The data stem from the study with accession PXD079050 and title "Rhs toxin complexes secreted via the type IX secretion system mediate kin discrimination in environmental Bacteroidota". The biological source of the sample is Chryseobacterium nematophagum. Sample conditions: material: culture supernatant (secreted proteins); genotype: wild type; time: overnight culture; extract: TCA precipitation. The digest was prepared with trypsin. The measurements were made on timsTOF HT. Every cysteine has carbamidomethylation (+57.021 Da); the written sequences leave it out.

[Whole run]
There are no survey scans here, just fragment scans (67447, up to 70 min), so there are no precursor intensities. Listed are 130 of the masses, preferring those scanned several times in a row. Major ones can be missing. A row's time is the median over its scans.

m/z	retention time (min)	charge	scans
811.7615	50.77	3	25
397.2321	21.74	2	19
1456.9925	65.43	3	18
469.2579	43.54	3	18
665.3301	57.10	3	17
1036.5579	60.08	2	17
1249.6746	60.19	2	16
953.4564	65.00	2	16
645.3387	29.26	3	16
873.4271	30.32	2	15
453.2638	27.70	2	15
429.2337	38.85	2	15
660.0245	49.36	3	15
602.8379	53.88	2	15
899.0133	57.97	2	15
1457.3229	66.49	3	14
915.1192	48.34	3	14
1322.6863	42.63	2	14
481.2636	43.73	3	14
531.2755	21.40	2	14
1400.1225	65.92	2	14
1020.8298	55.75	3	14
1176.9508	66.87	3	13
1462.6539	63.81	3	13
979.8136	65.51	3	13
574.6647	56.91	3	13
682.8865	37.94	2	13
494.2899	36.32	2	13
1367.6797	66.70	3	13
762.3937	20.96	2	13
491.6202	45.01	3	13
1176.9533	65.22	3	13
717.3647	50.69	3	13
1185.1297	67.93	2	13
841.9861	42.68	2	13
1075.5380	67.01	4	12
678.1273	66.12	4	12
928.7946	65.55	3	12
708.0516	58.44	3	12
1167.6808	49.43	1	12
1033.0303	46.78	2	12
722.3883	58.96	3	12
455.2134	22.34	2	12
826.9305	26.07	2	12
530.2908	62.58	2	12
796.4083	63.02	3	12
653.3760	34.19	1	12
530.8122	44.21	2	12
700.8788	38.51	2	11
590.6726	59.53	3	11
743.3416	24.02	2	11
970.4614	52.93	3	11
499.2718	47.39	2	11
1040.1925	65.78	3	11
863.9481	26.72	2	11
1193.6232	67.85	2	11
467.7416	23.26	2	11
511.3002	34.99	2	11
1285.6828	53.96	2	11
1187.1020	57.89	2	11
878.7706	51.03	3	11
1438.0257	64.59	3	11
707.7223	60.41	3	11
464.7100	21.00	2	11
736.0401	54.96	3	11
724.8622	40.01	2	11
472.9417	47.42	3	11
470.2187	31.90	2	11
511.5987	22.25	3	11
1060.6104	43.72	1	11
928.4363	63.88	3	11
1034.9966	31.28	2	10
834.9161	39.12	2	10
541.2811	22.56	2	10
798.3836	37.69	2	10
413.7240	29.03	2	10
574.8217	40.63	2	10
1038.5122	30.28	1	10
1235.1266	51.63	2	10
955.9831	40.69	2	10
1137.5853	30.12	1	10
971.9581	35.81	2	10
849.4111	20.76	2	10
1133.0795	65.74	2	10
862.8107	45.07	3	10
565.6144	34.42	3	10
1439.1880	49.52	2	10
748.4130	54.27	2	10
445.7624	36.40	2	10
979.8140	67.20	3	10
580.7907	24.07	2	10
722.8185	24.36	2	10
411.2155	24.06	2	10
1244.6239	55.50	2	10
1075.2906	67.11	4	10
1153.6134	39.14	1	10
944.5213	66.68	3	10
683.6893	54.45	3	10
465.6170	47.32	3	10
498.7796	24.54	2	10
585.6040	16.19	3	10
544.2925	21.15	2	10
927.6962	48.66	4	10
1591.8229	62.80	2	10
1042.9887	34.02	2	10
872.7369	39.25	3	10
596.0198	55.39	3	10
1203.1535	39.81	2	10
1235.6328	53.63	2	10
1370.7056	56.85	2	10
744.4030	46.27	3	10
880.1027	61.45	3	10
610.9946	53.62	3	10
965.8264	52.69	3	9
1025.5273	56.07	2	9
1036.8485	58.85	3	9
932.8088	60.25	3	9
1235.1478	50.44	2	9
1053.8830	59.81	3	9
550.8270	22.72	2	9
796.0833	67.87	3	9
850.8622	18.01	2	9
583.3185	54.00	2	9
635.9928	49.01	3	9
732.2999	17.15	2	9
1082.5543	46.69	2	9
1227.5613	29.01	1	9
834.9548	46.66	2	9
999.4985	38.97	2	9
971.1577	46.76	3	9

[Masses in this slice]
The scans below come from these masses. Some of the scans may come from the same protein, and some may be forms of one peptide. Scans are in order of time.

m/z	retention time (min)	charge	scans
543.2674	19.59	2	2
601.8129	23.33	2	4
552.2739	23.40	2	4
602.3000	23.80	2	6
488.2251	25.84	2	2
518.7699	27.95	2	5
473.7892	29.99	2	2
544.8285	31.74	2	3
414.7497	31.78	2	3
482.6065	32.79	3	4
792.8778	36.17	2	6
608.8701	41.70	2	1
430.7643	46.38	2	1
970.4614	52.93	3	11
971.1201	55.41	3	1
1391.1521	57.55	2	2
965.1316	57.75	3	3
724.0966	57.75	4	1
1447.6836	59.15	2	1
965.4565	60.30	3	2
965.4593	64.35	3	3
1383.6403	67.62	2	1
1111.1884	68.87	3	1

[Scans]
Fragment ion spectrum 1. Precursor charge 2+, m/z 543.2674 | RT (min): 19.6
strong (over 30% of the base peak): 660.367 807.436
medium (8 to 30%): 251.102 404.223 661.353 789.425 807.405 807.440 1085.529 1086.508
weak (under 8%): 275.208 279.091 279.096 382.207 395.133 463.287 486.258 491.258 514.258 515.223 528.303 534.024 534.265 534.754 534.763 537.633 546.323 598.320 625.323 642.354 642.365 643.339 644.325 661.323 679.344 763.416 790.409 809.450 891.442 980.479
Annotation:
ion	m/z
y7	807.436
y6	660.367
a2	251.102
y7-H2O	789.425
y7++	404.223
parent	1085.529
parent-NH3++	534.754
y6-NH3	643.339
b2	279.096
y6-H2O	642.354
y4	463.287
y5	546.323
y7-NH3	790.409
parent-H2O++	534.265
y2	275.208
Ranked matches:
- DYFNT[-18.0106]STKK 0.85
- anything else 0.15
From: 1-phosphatidylinositol phosphodiesterase (D1632_04085, A0A3M7LGE2)

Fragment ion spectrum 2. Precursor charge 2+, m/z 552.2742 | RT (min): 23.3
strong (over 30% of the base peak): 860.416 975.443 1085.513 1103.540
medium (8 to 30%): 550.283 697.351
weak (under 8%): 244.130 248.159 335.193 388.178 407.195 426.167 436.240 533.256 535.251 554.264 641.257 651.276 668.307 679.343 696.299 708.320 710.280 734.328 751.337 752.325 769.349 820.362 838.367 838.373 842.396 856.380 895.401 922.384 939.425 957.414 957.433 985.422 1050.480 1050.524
Annotation:
ion	m/z
parent	1103.540
y8	975.443
y7	860.416
y6	697.351
y5	550.283
y4	436.240
b8	957.433
y3	335.193
b5-NH3	651.276
b7	856.380
b8-H2O	939.425
b3	407.195
y7-H2O	842.396
b6-H2O	751.337
b4	554.264
b5	668.307
y2	248.159
y5-NH3	533.256
b6	769.349
y6-H2O	679.343
b2	244.130
b7-H2O	838.373
int DYF	426.167
b6-NH3	752.325
Ranked matches:
- KDYFNTSTK 0.99
From: 1-phosphatidylinositol phosphodiesterase (D1632_04085, A0A3M7LGE2)

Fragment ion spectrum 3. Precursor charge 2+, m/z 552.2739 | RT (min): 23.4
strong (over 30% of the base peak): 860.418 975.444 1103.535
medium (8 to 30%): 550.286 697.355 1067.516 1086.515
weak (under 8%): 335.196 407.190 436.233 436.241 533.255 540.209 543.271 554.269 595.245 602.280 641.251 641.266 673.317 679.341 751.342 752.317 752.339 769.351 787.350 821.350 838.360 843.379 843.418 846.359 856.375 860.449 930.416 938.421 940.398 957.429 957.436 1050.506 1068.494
The same precursor as scan 2 and at about the same time. The peaks in common include scan 2's b7, b8, y3, y4, y5, y6, y7 and y8.
Annotation:
ion	m/z
parent	1103.535
y8	975.444
y7	860.418
y6	697.355
y5	550.286
b8	957.429
b4	554.269
parent-H2O++	543.271
b6	769.351
b3	407.190
y7-NH3	843.379
b6-H2O	751.342
b8-NH3	940.398
b7	856.375
y5-NH3	533.255
y4	436.241
b7-H2O	838.360
y6-H2O	679.341
y3	335.196
int DYFN	540.209
b6-NH3	752.317
Ranked matches:
- KDYFNTSTK 0.99
From: 1-phosphatidylinositol phosphodiesterase (D1632_04085, A0A3M7LGE2)

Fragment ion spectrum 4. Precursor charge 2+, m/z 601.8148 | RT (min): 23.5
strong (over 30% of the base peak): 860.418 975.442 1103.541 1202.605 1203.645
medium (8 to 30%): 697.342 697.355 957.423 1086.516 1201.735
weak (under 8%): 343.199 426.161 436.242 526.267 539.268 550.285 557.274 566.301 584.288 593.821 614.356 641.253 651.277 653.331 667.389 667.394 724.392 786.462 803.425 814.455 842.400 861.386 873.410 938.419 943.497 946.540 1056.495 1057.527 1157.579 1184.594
Against scan 2, this peptide measures about 99.08 Da heavier. The peaks in common include scan 2's y4, y5, y6, y7 and y8. Shifted by that mass: scan 2's b4 to 653.331 (b5 here), b8 to 1056.495 (b9 here).
Annotation:
ion	m/z
y8	975.442
y9	1103.541
parent	1202.605
y7	860.418
y6	697.355
y9-NH3	1086.516
y5	550.285
y4	436.242
b5	653.331
b3	343.199
y7-H2O	842.400
b9	1056.495
Ranked matches:
- VKDYFNTSTK 0.90
From: 1-phosphatidylinositol phosphodiesterase (D1632_04085, A0A3M7LGE2)

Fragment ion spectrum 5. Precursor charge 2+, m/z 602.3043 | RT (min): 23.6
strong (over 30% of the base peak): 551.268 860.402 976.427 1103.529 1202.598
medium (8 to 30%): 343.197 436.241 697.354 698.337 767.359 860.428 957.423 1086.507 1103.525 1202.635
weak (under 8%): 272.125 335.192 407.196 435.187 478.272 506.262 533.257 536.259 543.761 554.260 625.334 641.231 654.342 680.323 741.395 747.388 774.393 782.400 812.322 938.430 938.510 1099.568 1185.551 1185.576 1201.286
Against scan 4, this peptide measures about 0.98 Da heavier. Shared peaks include scan 4's b3 and y4. Shifted by that mass: scan 4's y5 to 551.268, y6 to 698.337, y8 to 976.427.
Annotation:
ion	m/z
y8	976.427
y5	551.268
y4	436.241
y6	698.337
y9-H2O	1086.507
b3	343.197
y9-H2O++	543.761
y3	335.192
b4	506.262
int KDY	407.196
y5-H2O	533.257
y6-H2O	680.323
int KDYF	554.260
b8-H2O	938.430
Ranked matches:
- VKDYFN[+0.9840]TSTK 0.98
From: 1-phosphatidylinositol phosphodiesterase (D1632_04085, A0A3M7LGE2)

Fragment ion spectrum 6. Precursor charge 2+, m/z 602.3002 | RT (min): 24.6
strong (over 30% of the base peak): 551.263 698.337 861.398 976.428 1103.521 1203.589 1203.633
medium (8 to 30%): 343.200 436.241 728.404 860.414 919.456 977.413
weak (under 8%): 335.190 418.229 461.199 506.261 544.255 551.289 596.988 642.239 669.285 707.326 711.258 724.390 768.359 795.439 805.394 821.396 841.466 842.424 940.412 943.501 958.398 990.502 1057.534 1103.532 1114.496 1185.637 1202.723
The same precursor as scan 5. Recurring here: that scan's b3, b4, y3, y4, y5, y6 and y8.
Annotation:
ion	m/z
y8	976.428
parent	1203.589
y7	861.398
y6	698.337
y5	551.263
y4	436.241
b3	343.200
y9-NH3++	544.255
y3	335.190
b6	768.359
y4-H2O	418.229
b4	506.261
Ranked matches:
- VKDYFN[+0.9840]TSTK 0.99
From: 1-phosphatidylinositol phosphodiesterase (D1632_04085, A0A3M7LGE2)

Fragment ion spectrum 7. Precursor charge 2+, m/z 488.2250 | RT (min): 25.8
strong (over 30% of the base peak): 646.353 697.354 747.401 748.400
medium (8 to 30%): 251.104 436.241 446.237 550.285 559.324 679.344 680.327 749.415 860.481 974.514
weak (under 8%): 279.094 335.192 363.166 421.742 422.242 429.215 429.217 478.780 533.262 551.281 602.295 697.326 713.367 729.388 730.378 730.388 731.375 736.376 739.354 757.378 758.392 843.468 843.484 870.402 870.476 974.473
Relative to scan 3, the neutral mass is about 128.10 Da lighter. Shared peaks include scan 3's y3, y4, y5 and y6.
Annotation:
ion	m/z
y6	697.354
y5	550.285
a2	251.104
y4	436.241
y6-NH3	680.327
y6-H2O	679.344
y5-NH3	533.262
int FNT	363.166
y3	335.192
Ranked matches:
- DYFNTSTK 0.99
From: 1-phosphatidylinositol phosphodiesterase (D1632_04085, A0A3M7LGE2)
Looks chimeric with: ILTSINNAK (2+, m/z 487.29): y4 446.237, y5 559.324, y6 646.353, y7 747.401, y8 860.481

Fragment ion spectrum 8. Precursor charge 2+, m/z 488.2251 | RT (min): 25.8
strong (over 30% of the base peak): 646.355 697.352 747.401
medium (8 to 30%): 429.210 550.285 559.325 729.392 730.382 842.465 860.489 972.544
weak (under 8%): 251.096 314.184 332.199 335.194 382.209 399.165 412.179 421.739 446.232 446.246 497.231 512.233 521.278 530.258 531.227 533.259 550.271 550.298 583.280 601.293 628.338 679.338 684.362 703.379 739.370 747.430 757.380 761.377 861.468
Same precursor as scan 7 and at about the same time. Recurring here: scan 7's y3, y5 and y6.
Annotation:
ion	m/z
y6	697.352
y5	550.285
y5-NH3	533.259
y3	335.194
y6-H2O	679.338
Ranked matches:
- DYFNTSTK 0.90
From: 1-phosphatidylinositol phosphodiesterase (D1632_04085, A0A3M7LGE2)

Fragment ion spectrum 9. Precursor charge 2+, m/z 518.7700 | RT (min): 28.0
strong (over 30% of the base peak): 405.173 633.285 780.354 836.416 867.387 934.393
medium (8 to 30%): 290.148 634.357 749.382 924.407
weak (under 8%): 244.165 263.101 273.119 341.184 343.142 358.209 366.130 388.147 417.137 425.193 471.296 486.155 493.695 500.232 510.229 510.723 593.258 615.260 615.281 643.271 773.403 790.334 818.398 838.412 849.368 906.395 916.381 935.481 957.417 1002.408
Annotation:
ion	m/z
y7	836.416
y6	749.382
y5	634.357
y3	358.209
int SDY	366.130
y8	935.481
y7-H2O	818.398
y3-NH3	341.184
y2	244.165
y4	471.296
Ranked matches:
- TVSDYINPK 0.99
From: 1-phosphatidylinositol phosphodiesterase (D1632_04085, A0A3M7LGE2)
Looks chimeric with: NGSFDIDDR (2+, m/z 519.73): y2 290.148, y3 405.173, y5 633.285, y6 780.354, y7 867.387, y8 924.407

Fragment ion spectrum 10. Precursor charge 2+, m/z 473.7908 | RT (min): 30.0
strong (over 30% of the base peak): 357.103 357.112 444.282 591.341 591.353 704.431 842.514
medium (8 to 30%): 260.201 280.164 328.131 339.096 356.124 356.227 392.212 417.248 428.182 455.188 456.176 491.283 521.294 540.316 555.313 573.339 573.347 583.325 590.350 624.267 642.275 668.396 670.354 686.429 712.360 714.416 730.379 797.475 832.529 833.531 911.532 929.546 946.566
Annotation:
ion	m/z
y6	704.431
y5	591.353
y4	444.282
b3	356.227
b5-NH3	583.325
b6-NH3	670.354
y7	832.529
y6-H2O	686.429
y2	260.201
y5-H2O	573.339
Ranked matches:
- NKIFPSIK 0.99
From: 1-phosphatidylinositol phosphodiesterase (D1632_04085, A0A3M7LGE2)

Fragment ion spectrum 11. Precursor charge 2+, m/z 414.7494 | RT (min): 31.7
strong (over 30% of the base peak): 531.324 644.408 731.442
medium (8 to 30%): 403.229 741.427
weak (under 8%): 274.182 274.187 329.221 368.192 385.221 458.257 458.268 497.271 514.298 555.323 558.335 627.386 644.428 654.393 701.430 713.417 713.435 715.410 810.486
Annotation:
ion	m/z
y6	731.442
y4	531.324
y5	644.408
y3	403.229
y6-H2O	713.435
y4-NH3	514.298
y2	274.187
y5-NH3	627.386
y3-H2O	385.221
int SIKE	458.257
int SIK	329.221
Ranked matches:
- PSIKEVR 0.99
From: 1-phosphatidylinositol phosphodiesterase (D1632_04085, A0A3M7LGE2)

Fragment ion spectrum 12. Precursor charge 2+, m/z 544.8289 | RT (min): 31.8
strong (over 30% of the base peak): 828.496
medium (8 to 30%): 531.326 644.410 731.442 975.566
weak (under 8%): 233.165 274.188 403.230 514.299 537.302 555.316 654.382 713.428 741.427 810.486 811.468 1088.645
Against scan 11, the neutral mass is about 260.16 Da heavier. Shared peaks include that scan's y2, y3, y4, y5 and y6.
Annotation:
ion	m/z
y7	828.496
y6	731.442
y4	531.326
y5	644.410
y8	975.566
y3	403.230
y7-H2O	810.486
y2	274.188
y6-H2O	713.428
y7-NH3	811.468
int PSIKE	555.316
parent	1088.645
int PSIKEV	654.382
y4-NH3	514.299
a2	233.165
Ranked matches:
- IFPSIKEVR 0.99
From: 1-phosphatidylinositol phosphodiesterase (D1632_04085, A0A3M7LGE2)

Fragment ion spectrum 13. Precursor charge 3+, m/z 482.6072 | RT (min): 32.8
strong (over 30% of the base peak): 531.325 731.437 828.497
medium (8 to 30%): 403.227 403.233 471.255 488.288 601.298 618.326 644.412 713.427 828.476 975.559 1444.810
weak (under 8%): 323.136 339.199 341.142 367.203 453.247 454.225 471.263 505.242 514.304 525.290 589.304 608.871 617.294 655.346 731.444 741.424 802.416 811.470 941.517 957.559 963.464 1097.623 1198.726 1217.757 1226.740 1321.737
Compared with scan 12, this peptide measures about 357.16 Da heavier. The peaks in common include that scan's y3, y4, y5, y6, y7 and y8.
Annotation:
ion	m/z
y7	828.497
y4	531.325
y5	644.412
y8++	488.288
y3	403.233
b4	471.255
b5	618.326
y8	975.559
y6-H2O	713.427
b5-NH3	601.298
b4-H2O	453.247
b7	802.416
y10-H2O	1198.726
y6	731.444
y7-NH3	811.470
y4-NH3	514.304
b4-NH3	454.225
y10++	608.871
y8-H2O	957.559
b3-NH3	341.142
Ranked matches:
- DNKIFPSIKEVR 0.99
From: 1-phosphatidylinositol phosphodiesterase (D1632_04085, A0A3M7LGE2)

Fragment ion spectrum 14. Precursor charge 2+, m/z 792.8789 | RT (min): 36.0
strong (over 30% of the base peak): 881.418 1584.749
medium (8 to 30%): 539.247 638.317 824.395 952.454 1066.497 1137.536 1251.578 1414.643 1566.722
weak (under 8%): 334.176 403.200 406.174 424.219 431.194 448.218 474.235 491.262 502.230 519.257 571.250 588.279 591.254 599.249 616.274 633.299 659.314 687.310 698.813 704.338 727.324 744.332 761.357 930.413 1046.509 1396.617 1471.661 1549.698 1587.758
Annotation:
ion	m/z
parent	1584.749
y7	881.418
y9	1066.497
y8	952.454
y5	638.317
y4	539.247
y10	1137.536
y11	1251.578
y12	1414.643
y6	824.395
b7-NH3	687.310
y13	1471.661
b6-NH3	616.274
b5	519.257
b7	704.338
int GYNA	406.174
b5-NH3	502.230
y3	424.219
b6	633.299
b4	448.218
b8-NH3	744.332
b8	761.357
b9-NH3	930.413
y13-H2O++	727.324
b10	1046.509
b3	334.176
a5	491.262
b4-NH3	431.194
y12-H2O++	698.813
Ranked matches:
- IGYNANAGWVDNYK 0.99
From: 1-phosphatidylinositol phosphodiesterase (D1632_04085, A0A3M7LGE2)

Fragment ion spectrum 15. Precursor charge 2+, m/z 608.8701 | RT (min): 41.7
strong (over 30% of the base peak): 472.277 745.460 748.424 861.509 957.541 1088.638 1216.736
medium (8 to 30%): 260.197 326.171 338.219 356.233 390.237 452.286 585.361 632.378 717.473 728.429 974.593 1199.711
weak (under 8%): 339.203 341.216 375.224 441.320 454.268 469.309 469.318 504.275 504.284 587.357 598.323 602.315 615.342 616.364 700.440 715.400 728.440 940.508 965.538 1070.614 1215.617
Annotation:
ion	m/z
parent	1216.736
y4	472.277
y6	748.424
y7	861.509
b6	745.460
b8	957.541
y9	1088.638
b5	632.378
y8	974.593
y5	585.361
y2	260.197
b3	356.233
b4-NH3	452.286
b3-H2O	338.219
int IPN[+0.9840]	326.171
b6-NH3	728.429
int ILY	390.237
int NIL	341.216
int NILY	504.284
a4	441.320
b3-NH3	339.203
b8-NH3	940.508
y3	375.224
b4	469.318
y4-H2O	454.268
Ranked matches:
- KNILYIPN[+0.9840]IK 0.99
From: 1-phosphatidylinositol phosphodiesterase (D1632_04085, A0A3M7LGE2)

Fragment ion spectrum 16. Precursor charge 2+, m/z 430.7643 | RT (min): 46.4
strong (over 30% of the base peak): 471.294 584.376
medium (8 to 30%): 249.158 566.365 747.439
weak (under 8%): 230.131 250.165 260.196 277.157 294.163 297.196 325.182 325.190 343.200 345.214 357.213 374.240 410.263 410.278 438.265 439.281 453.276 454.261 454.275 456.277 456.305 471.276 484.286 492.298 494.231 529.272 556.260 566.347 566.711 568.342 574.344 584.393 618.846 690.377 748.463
Annotation:
ion	m/z
y4	471.294
y5	584.376
y6	747.439
a2	249.158
y3	374.240
int IPN	325.190
b2	277.157
y3-NH3	357.213
y2	260.196
y4-NH3	454.261
Ranked matches:
- LYIPNIK 0.99
From: 1-phosphatidylinositol phosphodiesterase (D1632_04085, A0A3M7LGE2)

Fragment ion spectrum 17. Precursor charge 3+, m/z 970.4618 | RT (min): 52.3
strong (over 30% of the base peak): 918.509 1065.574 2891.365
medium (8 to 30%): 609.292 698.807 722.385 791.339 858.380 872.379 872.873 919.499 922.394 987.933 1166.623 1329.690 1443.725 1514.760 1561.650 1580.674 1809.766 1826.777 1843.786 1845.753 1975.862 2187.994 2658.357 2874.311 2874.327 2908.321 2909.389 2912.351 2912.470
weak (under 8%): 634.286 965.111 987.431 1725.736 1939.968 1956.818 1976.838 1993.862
Annotation:
ion	m/z
y8	918.509
y9	1065.574
b16-H2O	1826.777
b14	1580.674
b15++ isotope	872.873
b15++	872.379
y6	722.385
y10	1166.623
y12	1443.725
y5	609.292
b17-NH3++	987.933
y11	1329.690
y13	1514.760
b19	2187.994
b15-H2O	1725.736
b17-H2O++	987.431
Ranked matches:
- KNNGVCIM[+15.9949]DFAEANYTFPVINSNFK 0.90
From: 1-phosphatidylinositol phosphodiesterase (D1632_04085, A0A3M7LGE2)

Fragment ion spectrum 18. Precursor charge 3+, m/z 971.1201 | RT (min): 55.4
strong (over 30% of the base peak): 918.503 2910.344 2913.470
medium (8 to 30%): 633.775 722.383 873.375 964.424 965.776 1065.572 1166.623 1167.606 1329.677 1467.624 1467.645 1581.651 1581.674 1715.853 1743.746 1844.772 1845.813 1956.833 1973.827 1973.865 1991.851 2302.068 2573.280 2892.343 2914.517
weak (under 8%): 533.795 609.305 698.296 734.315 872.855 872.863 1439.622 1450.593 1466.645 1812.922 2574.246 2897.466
Annotation:
ion	m/z
y8	918.503
parent	2910.344
y10	1166.623
y9	1065.572
b14	1581.674
b16	1845.813
b13	1467.624
y6	722.383
b20	2302.068
y11	1329.677
b15++	872.863
b13++	734.315
a13	1439.622
b13-NH3	1450.593
y5	609.305
Ranked matches:
- KN[+0.9840]NGVCIM[+15.9949]DFAEANYTFPVINSNFK as its M+1 isotope 0.65
- KNNGVCIM[+15.9949]DFAEAN[+0.9840]YTFPVINSNFK as its M+1 isotope 0.20
- anything else 0.15
From: 1-phosphatidylinositol phosphodiesterase (D1632_04085, A0A3M7LGE2)

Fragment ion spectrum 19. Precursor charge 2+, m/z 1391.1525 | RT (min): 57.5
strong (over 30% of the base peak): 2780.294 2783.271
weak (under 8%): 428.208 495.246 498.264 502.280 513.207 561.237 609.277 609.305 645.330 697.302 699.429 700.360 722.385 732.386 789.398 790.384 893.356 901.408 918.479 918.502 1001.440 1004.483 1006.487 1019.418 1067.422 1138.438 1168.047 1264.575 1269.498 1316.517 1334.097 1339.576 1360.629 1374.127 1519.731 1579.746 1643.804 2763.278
Against scan 17, this peptide measures about 128.07 Da lighter. Shared peaks include scan 17's y5, y6 and y8.
Annotation:
ion	m/z
y8	918.502
b9	1067.422
y5	609.305
y23++	1334.097
y6	722.385
y14	1643.804
y4	495.246
Ranked matches:
- NNGVCIM[+15.9949]DFAEANYTFPVINSNFK 0.90
From: 1-phosphatidylinositol phosphodiesterase (D1632_04085, A0A3M7LGE2)

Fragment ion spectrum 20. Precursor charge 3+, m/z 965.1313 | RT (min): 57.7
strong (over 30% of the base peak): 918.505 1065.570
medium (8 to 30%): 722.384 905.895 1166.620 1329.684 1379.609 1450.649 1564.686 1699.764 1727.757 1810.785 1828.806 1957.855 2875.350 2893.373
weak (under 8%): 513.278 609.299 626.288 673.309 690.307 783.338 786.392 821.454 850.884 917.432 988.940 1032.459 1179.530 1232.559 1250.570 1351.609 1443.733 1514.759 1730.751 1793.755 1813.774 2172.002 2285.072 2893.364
Against scan 17, this peptide measures about 15.99 Da lighter. Shared peaks include that scan's y5, y6, y8, y9, y10, y11, y12 and y13. Shifted by that mass: that scan's b14 to 1564.686, b19 to 2172.002.
Annotation:
ion	m/z
y8	918.505
y9	1065.570
y10	1166.620
b15	1727.757
b17-H2O	1957.855
b16-H2O	1810.785
b14	1564.686
b16	1828.806
b13	1450.649
b12	1379.609
y11	1329.684
b16-H2O++	905.895
y6	722.384
a15	1699.764
y5	609.299
b5	513.278
b10	1179.530
parent	2893.364
b12++	690.307
b9	1032.459
b7	786.392
y12	1443.733
b19	2172.002
y7	821.454
b8	917.432
b11	1250.570
y13	1514.759
b20	2285.072
b11-H2O	1232.559
a12	1351.609
b6	673.309
Ranked matches:
- KNNGVCIMDFAEANYTFPVINSNFK 0.99
From: 1-phosphatidylinositol phosphodiesterase (D1632_04085, A0A3M7LGE2)

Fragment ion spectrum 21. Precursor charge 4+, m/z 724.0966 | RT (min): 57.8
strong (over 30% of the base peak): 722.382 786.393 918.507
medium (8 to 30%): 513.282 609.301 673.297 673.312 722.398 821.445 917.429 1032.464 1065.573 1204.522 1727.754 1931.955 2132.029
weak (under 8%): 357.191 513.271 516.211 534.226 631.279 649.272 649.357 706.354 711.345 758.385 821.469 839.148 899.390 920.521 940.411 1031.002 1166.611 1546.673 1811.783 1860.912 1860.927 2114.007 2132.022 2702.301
Same neutral mass as scan 20, at another charge and at about the same time. Recurring here: scan 20's b9, b15, y5, y6, y7, y8, y9 and y10.
Annotation:
ion	m/z
y8	918.507
b7	786.393
y6	722.382
b6	673.312
y9	1065.573
b9	1032.464
b5	513.282
y5	609.301
b15	1727.754
y7	821.445
b8	917.429
b16-NH3	1811.783
y10	1166.611
b3	357.191
b14-H2O	1546.673
Ranked matches:
- KNNGVCIMDFAEANYTFPVINSNFK 0.99
From: 1-phosphatidylinositol phosphodiesterase (D1632_04085, A0A3M7LGE2)

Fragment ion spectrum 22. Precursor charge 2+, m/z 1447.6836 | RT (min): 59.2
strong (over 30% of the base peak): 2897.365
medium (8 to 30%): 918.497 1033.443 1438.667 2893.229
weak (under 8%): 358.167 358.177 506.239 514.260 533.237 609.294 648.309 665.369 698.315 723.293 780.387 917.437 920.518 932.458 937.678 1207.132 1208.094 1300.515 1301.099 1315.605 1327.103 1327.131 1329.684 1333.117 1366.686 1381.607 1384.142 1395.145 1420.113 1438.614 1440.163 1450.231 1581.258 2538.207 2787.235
Compared with scan 20, this peptide measures about 0.98 Da heavier. The peaks in common include that scan's y5, y8 and y11. Shifted by that mass: scan 20's b5 to 514.260, b9 to 1033.443.
Annotation:
ion	m/z
parent-H2O++	1438.667
y8	918.497
b9	1033.443
b3	358.177
b5	514.260
b23++	1301.099
y5	609.294
y11	1329.684
Ranked matches:
- KNN[+0.9840]GVCIMDFAEANYTFPVINSNFK 0.70
- KN[+0.9840]NGVCIMDFAEANYTFPVINSNFK 0.10
- anything else 0.20
The fragments leave the site open.
From: 1-phosphatidylinositol phosphodiesterase (D1632_04085, A0A3M7LGE2), if the peptide is right

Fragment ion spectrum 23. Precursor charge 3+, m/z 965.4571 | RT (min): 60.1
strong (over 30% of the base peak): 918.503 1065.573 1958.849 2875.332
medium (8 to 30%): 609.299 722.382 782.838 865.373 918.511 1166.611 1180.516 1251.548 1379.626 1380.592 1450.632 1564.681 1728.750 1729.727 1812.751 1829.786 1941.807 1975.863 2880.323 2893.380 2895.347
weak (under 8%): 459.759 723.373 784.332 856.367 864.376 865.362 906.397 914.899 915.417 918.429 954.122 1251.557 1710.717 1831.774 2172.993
Relative to scan 20, the neutral mass is about 0.98 Da heavier. Shared peaks include scan 20's y5, y6, y8, y9 and y10. Moved by the same mass: that scan's b8 to 918.429, b10 to 1180.516, b11 to 1251.548, b12 to 1380.592, b15 to 1728.750.
Annotation:
ion	m/z
y8	918.503
y9	1065.573
b17-H2O	1958.849
y10	1166.611
b16	1829.786
b15	1728.750
b12	1380.592
y5	609.299
b10	1180.516
b16-NH3	1812.751
y6	722.382
b11	1251.548
y8++	459.759
b15-NH3++	856.367
b15-H2O	1710.717
b16-H2O++	906.397
b8	918.429
b19	2172.993
Ranked matches:
- KNN[+0.9840]GVCIMDFAEANYTFPVINSNFK 0.75
- KN[+0.9840]NGVCIMDFAEANYTFPVINSNFK 0.15
The fragments leave the site open.
From: 1-phosphatidylinositol phosphodiesterase (D1632_04085, A0A3M7LGE2)

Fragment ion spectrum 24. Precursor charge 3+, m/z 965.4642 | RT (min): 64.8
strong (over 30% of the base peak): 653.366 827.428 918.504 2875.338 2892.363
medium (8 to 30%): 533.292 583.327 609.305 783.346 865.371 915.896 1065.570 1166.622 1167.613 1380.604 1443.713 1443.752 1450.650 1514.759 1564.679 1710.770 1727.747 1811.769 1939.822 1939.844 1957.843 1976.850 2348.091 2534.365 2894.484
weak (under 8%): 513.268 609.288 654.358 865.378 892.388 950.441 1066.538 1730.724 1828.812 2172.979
Annotation:
ion	m/z
y8	918.504
y9	1065.570
b14	1564.679
b15	1727.747
b17-H2O	1957.843
y12	1443.713
b16-NH3	1811.769
y5	609.305
b13	1450.650
y10	1166.622
y9++	533.292
y13	1514.759
b16	1828.812
Ranked matches:
- KNNGVCIMDFAEANYTFPVINSNFK as its M+1 isotope 0.85
- anything else 0.15
From: 1-phosphatidylinositol phosphodiesterase (D1632_04085, A0A3M7LGE2)

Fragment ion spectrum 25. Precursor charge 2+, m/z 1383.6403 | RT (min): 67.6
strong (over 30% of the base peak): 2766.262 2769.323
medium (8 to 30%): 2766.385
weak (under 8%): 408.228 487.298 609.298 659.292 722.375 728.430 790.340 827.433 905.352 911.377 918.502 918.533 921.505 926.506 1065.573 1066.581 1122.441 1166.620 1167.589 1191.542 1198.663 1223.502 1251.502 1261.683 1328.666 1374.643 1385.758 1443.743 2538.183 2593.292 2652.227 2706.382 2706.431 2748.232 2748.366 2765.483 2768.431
Compared with scan 19, this peptide measures about 15.02 Da lighter. The peaks in common include that scan's y5, y6 and y8.
Annotation:
ion	m/z
parent	2766.262
y5	609.298
y8	918.502
parent-H2O++	1374.643
y23	2652.227
y10	1166.620
y12	1443.743
y6	722.375
b8	905.352
y3	408.228
y9	1065.573
b6	659.292
Ranked matches:
- NN[+0.9840]GVCIMDFAEANYTFPVINSNFK 0.70
- anything else 0.30
From: 1-phosphatidylinositol phosphodiesterase (D1632_04085, A0A3M7LGE2), if the peptide is right

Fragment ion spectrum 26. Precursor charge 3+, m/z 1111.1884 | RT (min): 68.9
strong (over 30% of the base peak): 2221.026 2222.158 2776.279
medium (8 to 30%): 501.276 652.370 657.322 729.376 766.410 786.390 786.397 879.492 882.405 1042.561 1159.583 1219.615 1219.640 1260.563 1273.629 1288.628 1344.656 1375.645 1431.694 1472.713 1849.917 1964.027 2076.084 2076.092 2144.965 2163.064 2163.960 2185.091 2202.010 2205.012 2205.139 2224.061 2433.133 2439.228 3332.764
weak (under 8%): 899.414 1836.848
Annotation:
ion	m/z
y7	766.410
y8	879.492
b9	1159.583
b11	1344.656
y6	652.370
y9	1042.561
y12	1375.645
b5	657.322
b10	1273.629
y22	2433.133
y11	1288.628
b12	1431.694
b7-NH3	882.405
b7	899.414
Ranked matches:
- WELVENQFLNASSSYSTSDMYLNFTSGIK 0.90
From: 1-phosphatidylinositol phosphodiesterase (D1632_04085, A0A3M7LGE2)

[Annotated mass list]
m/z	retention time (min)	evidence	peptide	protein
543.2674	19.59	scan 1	DYFNT[-18.0106]STKK	1-phosphatidylinositol phosphodiesterase (A0A3M7LGE2)
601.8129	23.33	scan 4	VKDYFNTSTK	1-phosphatidylinositol phosphodiesterase (A0A3M7LGE2)
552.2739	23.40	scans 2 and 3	KDYFNTSTK	1-phosphatidylinositol phosphodiesterase (A0A3M7LGE2)
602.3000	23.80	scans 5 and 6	VKDYFN[+0.9840]TSTK	1-phosphatidylinositol phosphodiesterase (A0A3M7LGE2)
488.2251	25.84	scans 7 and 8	DYFNTSTK	1-phosphatidylinositol phosphodiesterase (A0A3M7LGE2)
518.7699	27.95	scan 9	TVSDYINPK	1-phosphatidylinositol phosphodiesterase (A0A3M7LGE2)
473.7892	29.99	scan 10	NKIFPSIK	1-phosphatidylinositol phosphodiesterase (A0A3M7LGE2)
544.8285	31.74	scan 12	IFPSIKEVR	1-phosphatidylinositol phosphodiesterase (A0A3M7LGE2)
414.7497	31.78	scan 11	PSIKEVR	1-phosphatidylinositol phosphodiesterase (A0A3M7LGE2)
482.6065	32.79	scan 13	DNKIFPSIKEVR	1-phosphatidylinositol phosphodiesterase (A0A3M7LGE2)
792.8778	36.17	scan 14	IGYNANAGWVDNYK	1-phosphatidylinositol phosphodiesterase (A0A3M7LGE2)
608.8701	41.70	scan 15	KNILYIPN[+0.9840]IK	1-phosphatidylinositol phosphodiesterase (A0A3M7LGE2)
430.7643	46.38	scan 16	LYIPNIK	1-phosphatidylinositol phosphodiesterase (A0A3M7LGE2)
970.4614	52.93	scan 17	KNNGVCIM[+15.9949]DFAEANYTFPVINSNFK	1-phosphatidylinositol phosphodiesterase (A0A3M7LGE2)
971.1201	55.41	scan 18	KN[+0.9840]NGVCIM[+15.9949]DFAEANYTFPVINSNFK as its M+1 isotope (uncertain)	1-phosphatidylinositol phosphodiesterase (A0A3M7LGE2)
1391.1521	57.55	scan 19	NNGVCIM[+15.9949]DFAEANYTFPVINSNFK	1-phosphatidylinositol phosphodiesterase (A0A3M7LGE2)
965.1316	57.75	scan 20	KNNGVCIMDFAEANYTFPVINSNFK	1-phosphatidylinositol phosphodiesterase (A0A3M7LGE2)
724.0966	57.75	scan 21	KNNGVCIMDFAEANYTFPVINSNFK	1-phosphatidylinositol phosphodiesterase (A0A3M7LGE2)
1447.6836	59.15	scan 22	KNN[+0.9840]GVCIMDFAEANYTFPVINSNFK (uncertain)	1-phosphatidylinositol phosphodiesterase (A0A3M7LGE2), if the peptide is right
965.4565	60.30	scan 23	KNN[+0.9840]GVCIMDFAEANYTFPVINSNFK (site uncertain)	1-phosphatidylinositol phosphodiesterase (A0A3M7LGE2)
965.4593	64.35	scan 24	KNNGVCIMDFAEANYTFPVINSNFK as its M+1 isotope	1-phosphatidylinositol phosphodiesterase (A0A3M7LGE2)
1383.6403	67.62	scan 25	NN[+0.9840]GVCIMDFAEANYTFPVINSNFK (uncertain)	1-phosphatidylinositol phosphodiesterase (A0A3M7LGE2), if the peptide is right
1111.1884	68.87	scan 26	WELVENQFLNASSSYSTSDMYLNFTSGIK	1-phosphatidylinositol phosphodiesterase (A0A3M7LGE2)

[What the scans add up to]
- Scans 1, 2, 3, 4, 5, 6, 7, 8, 9, 10, 11, 12, 13, 14, 15, 16, 17, 18, 19, 20, 21, 23, 24 and 26: 15 peptides of 1-phosphatidylinositol phosphodiesterase (D1632_04085, A0A3M7LGE2). These scans cover residues 183-194, 209-222 and 249-331 of its 331 residues. Scans 22 and 25 may belong here too.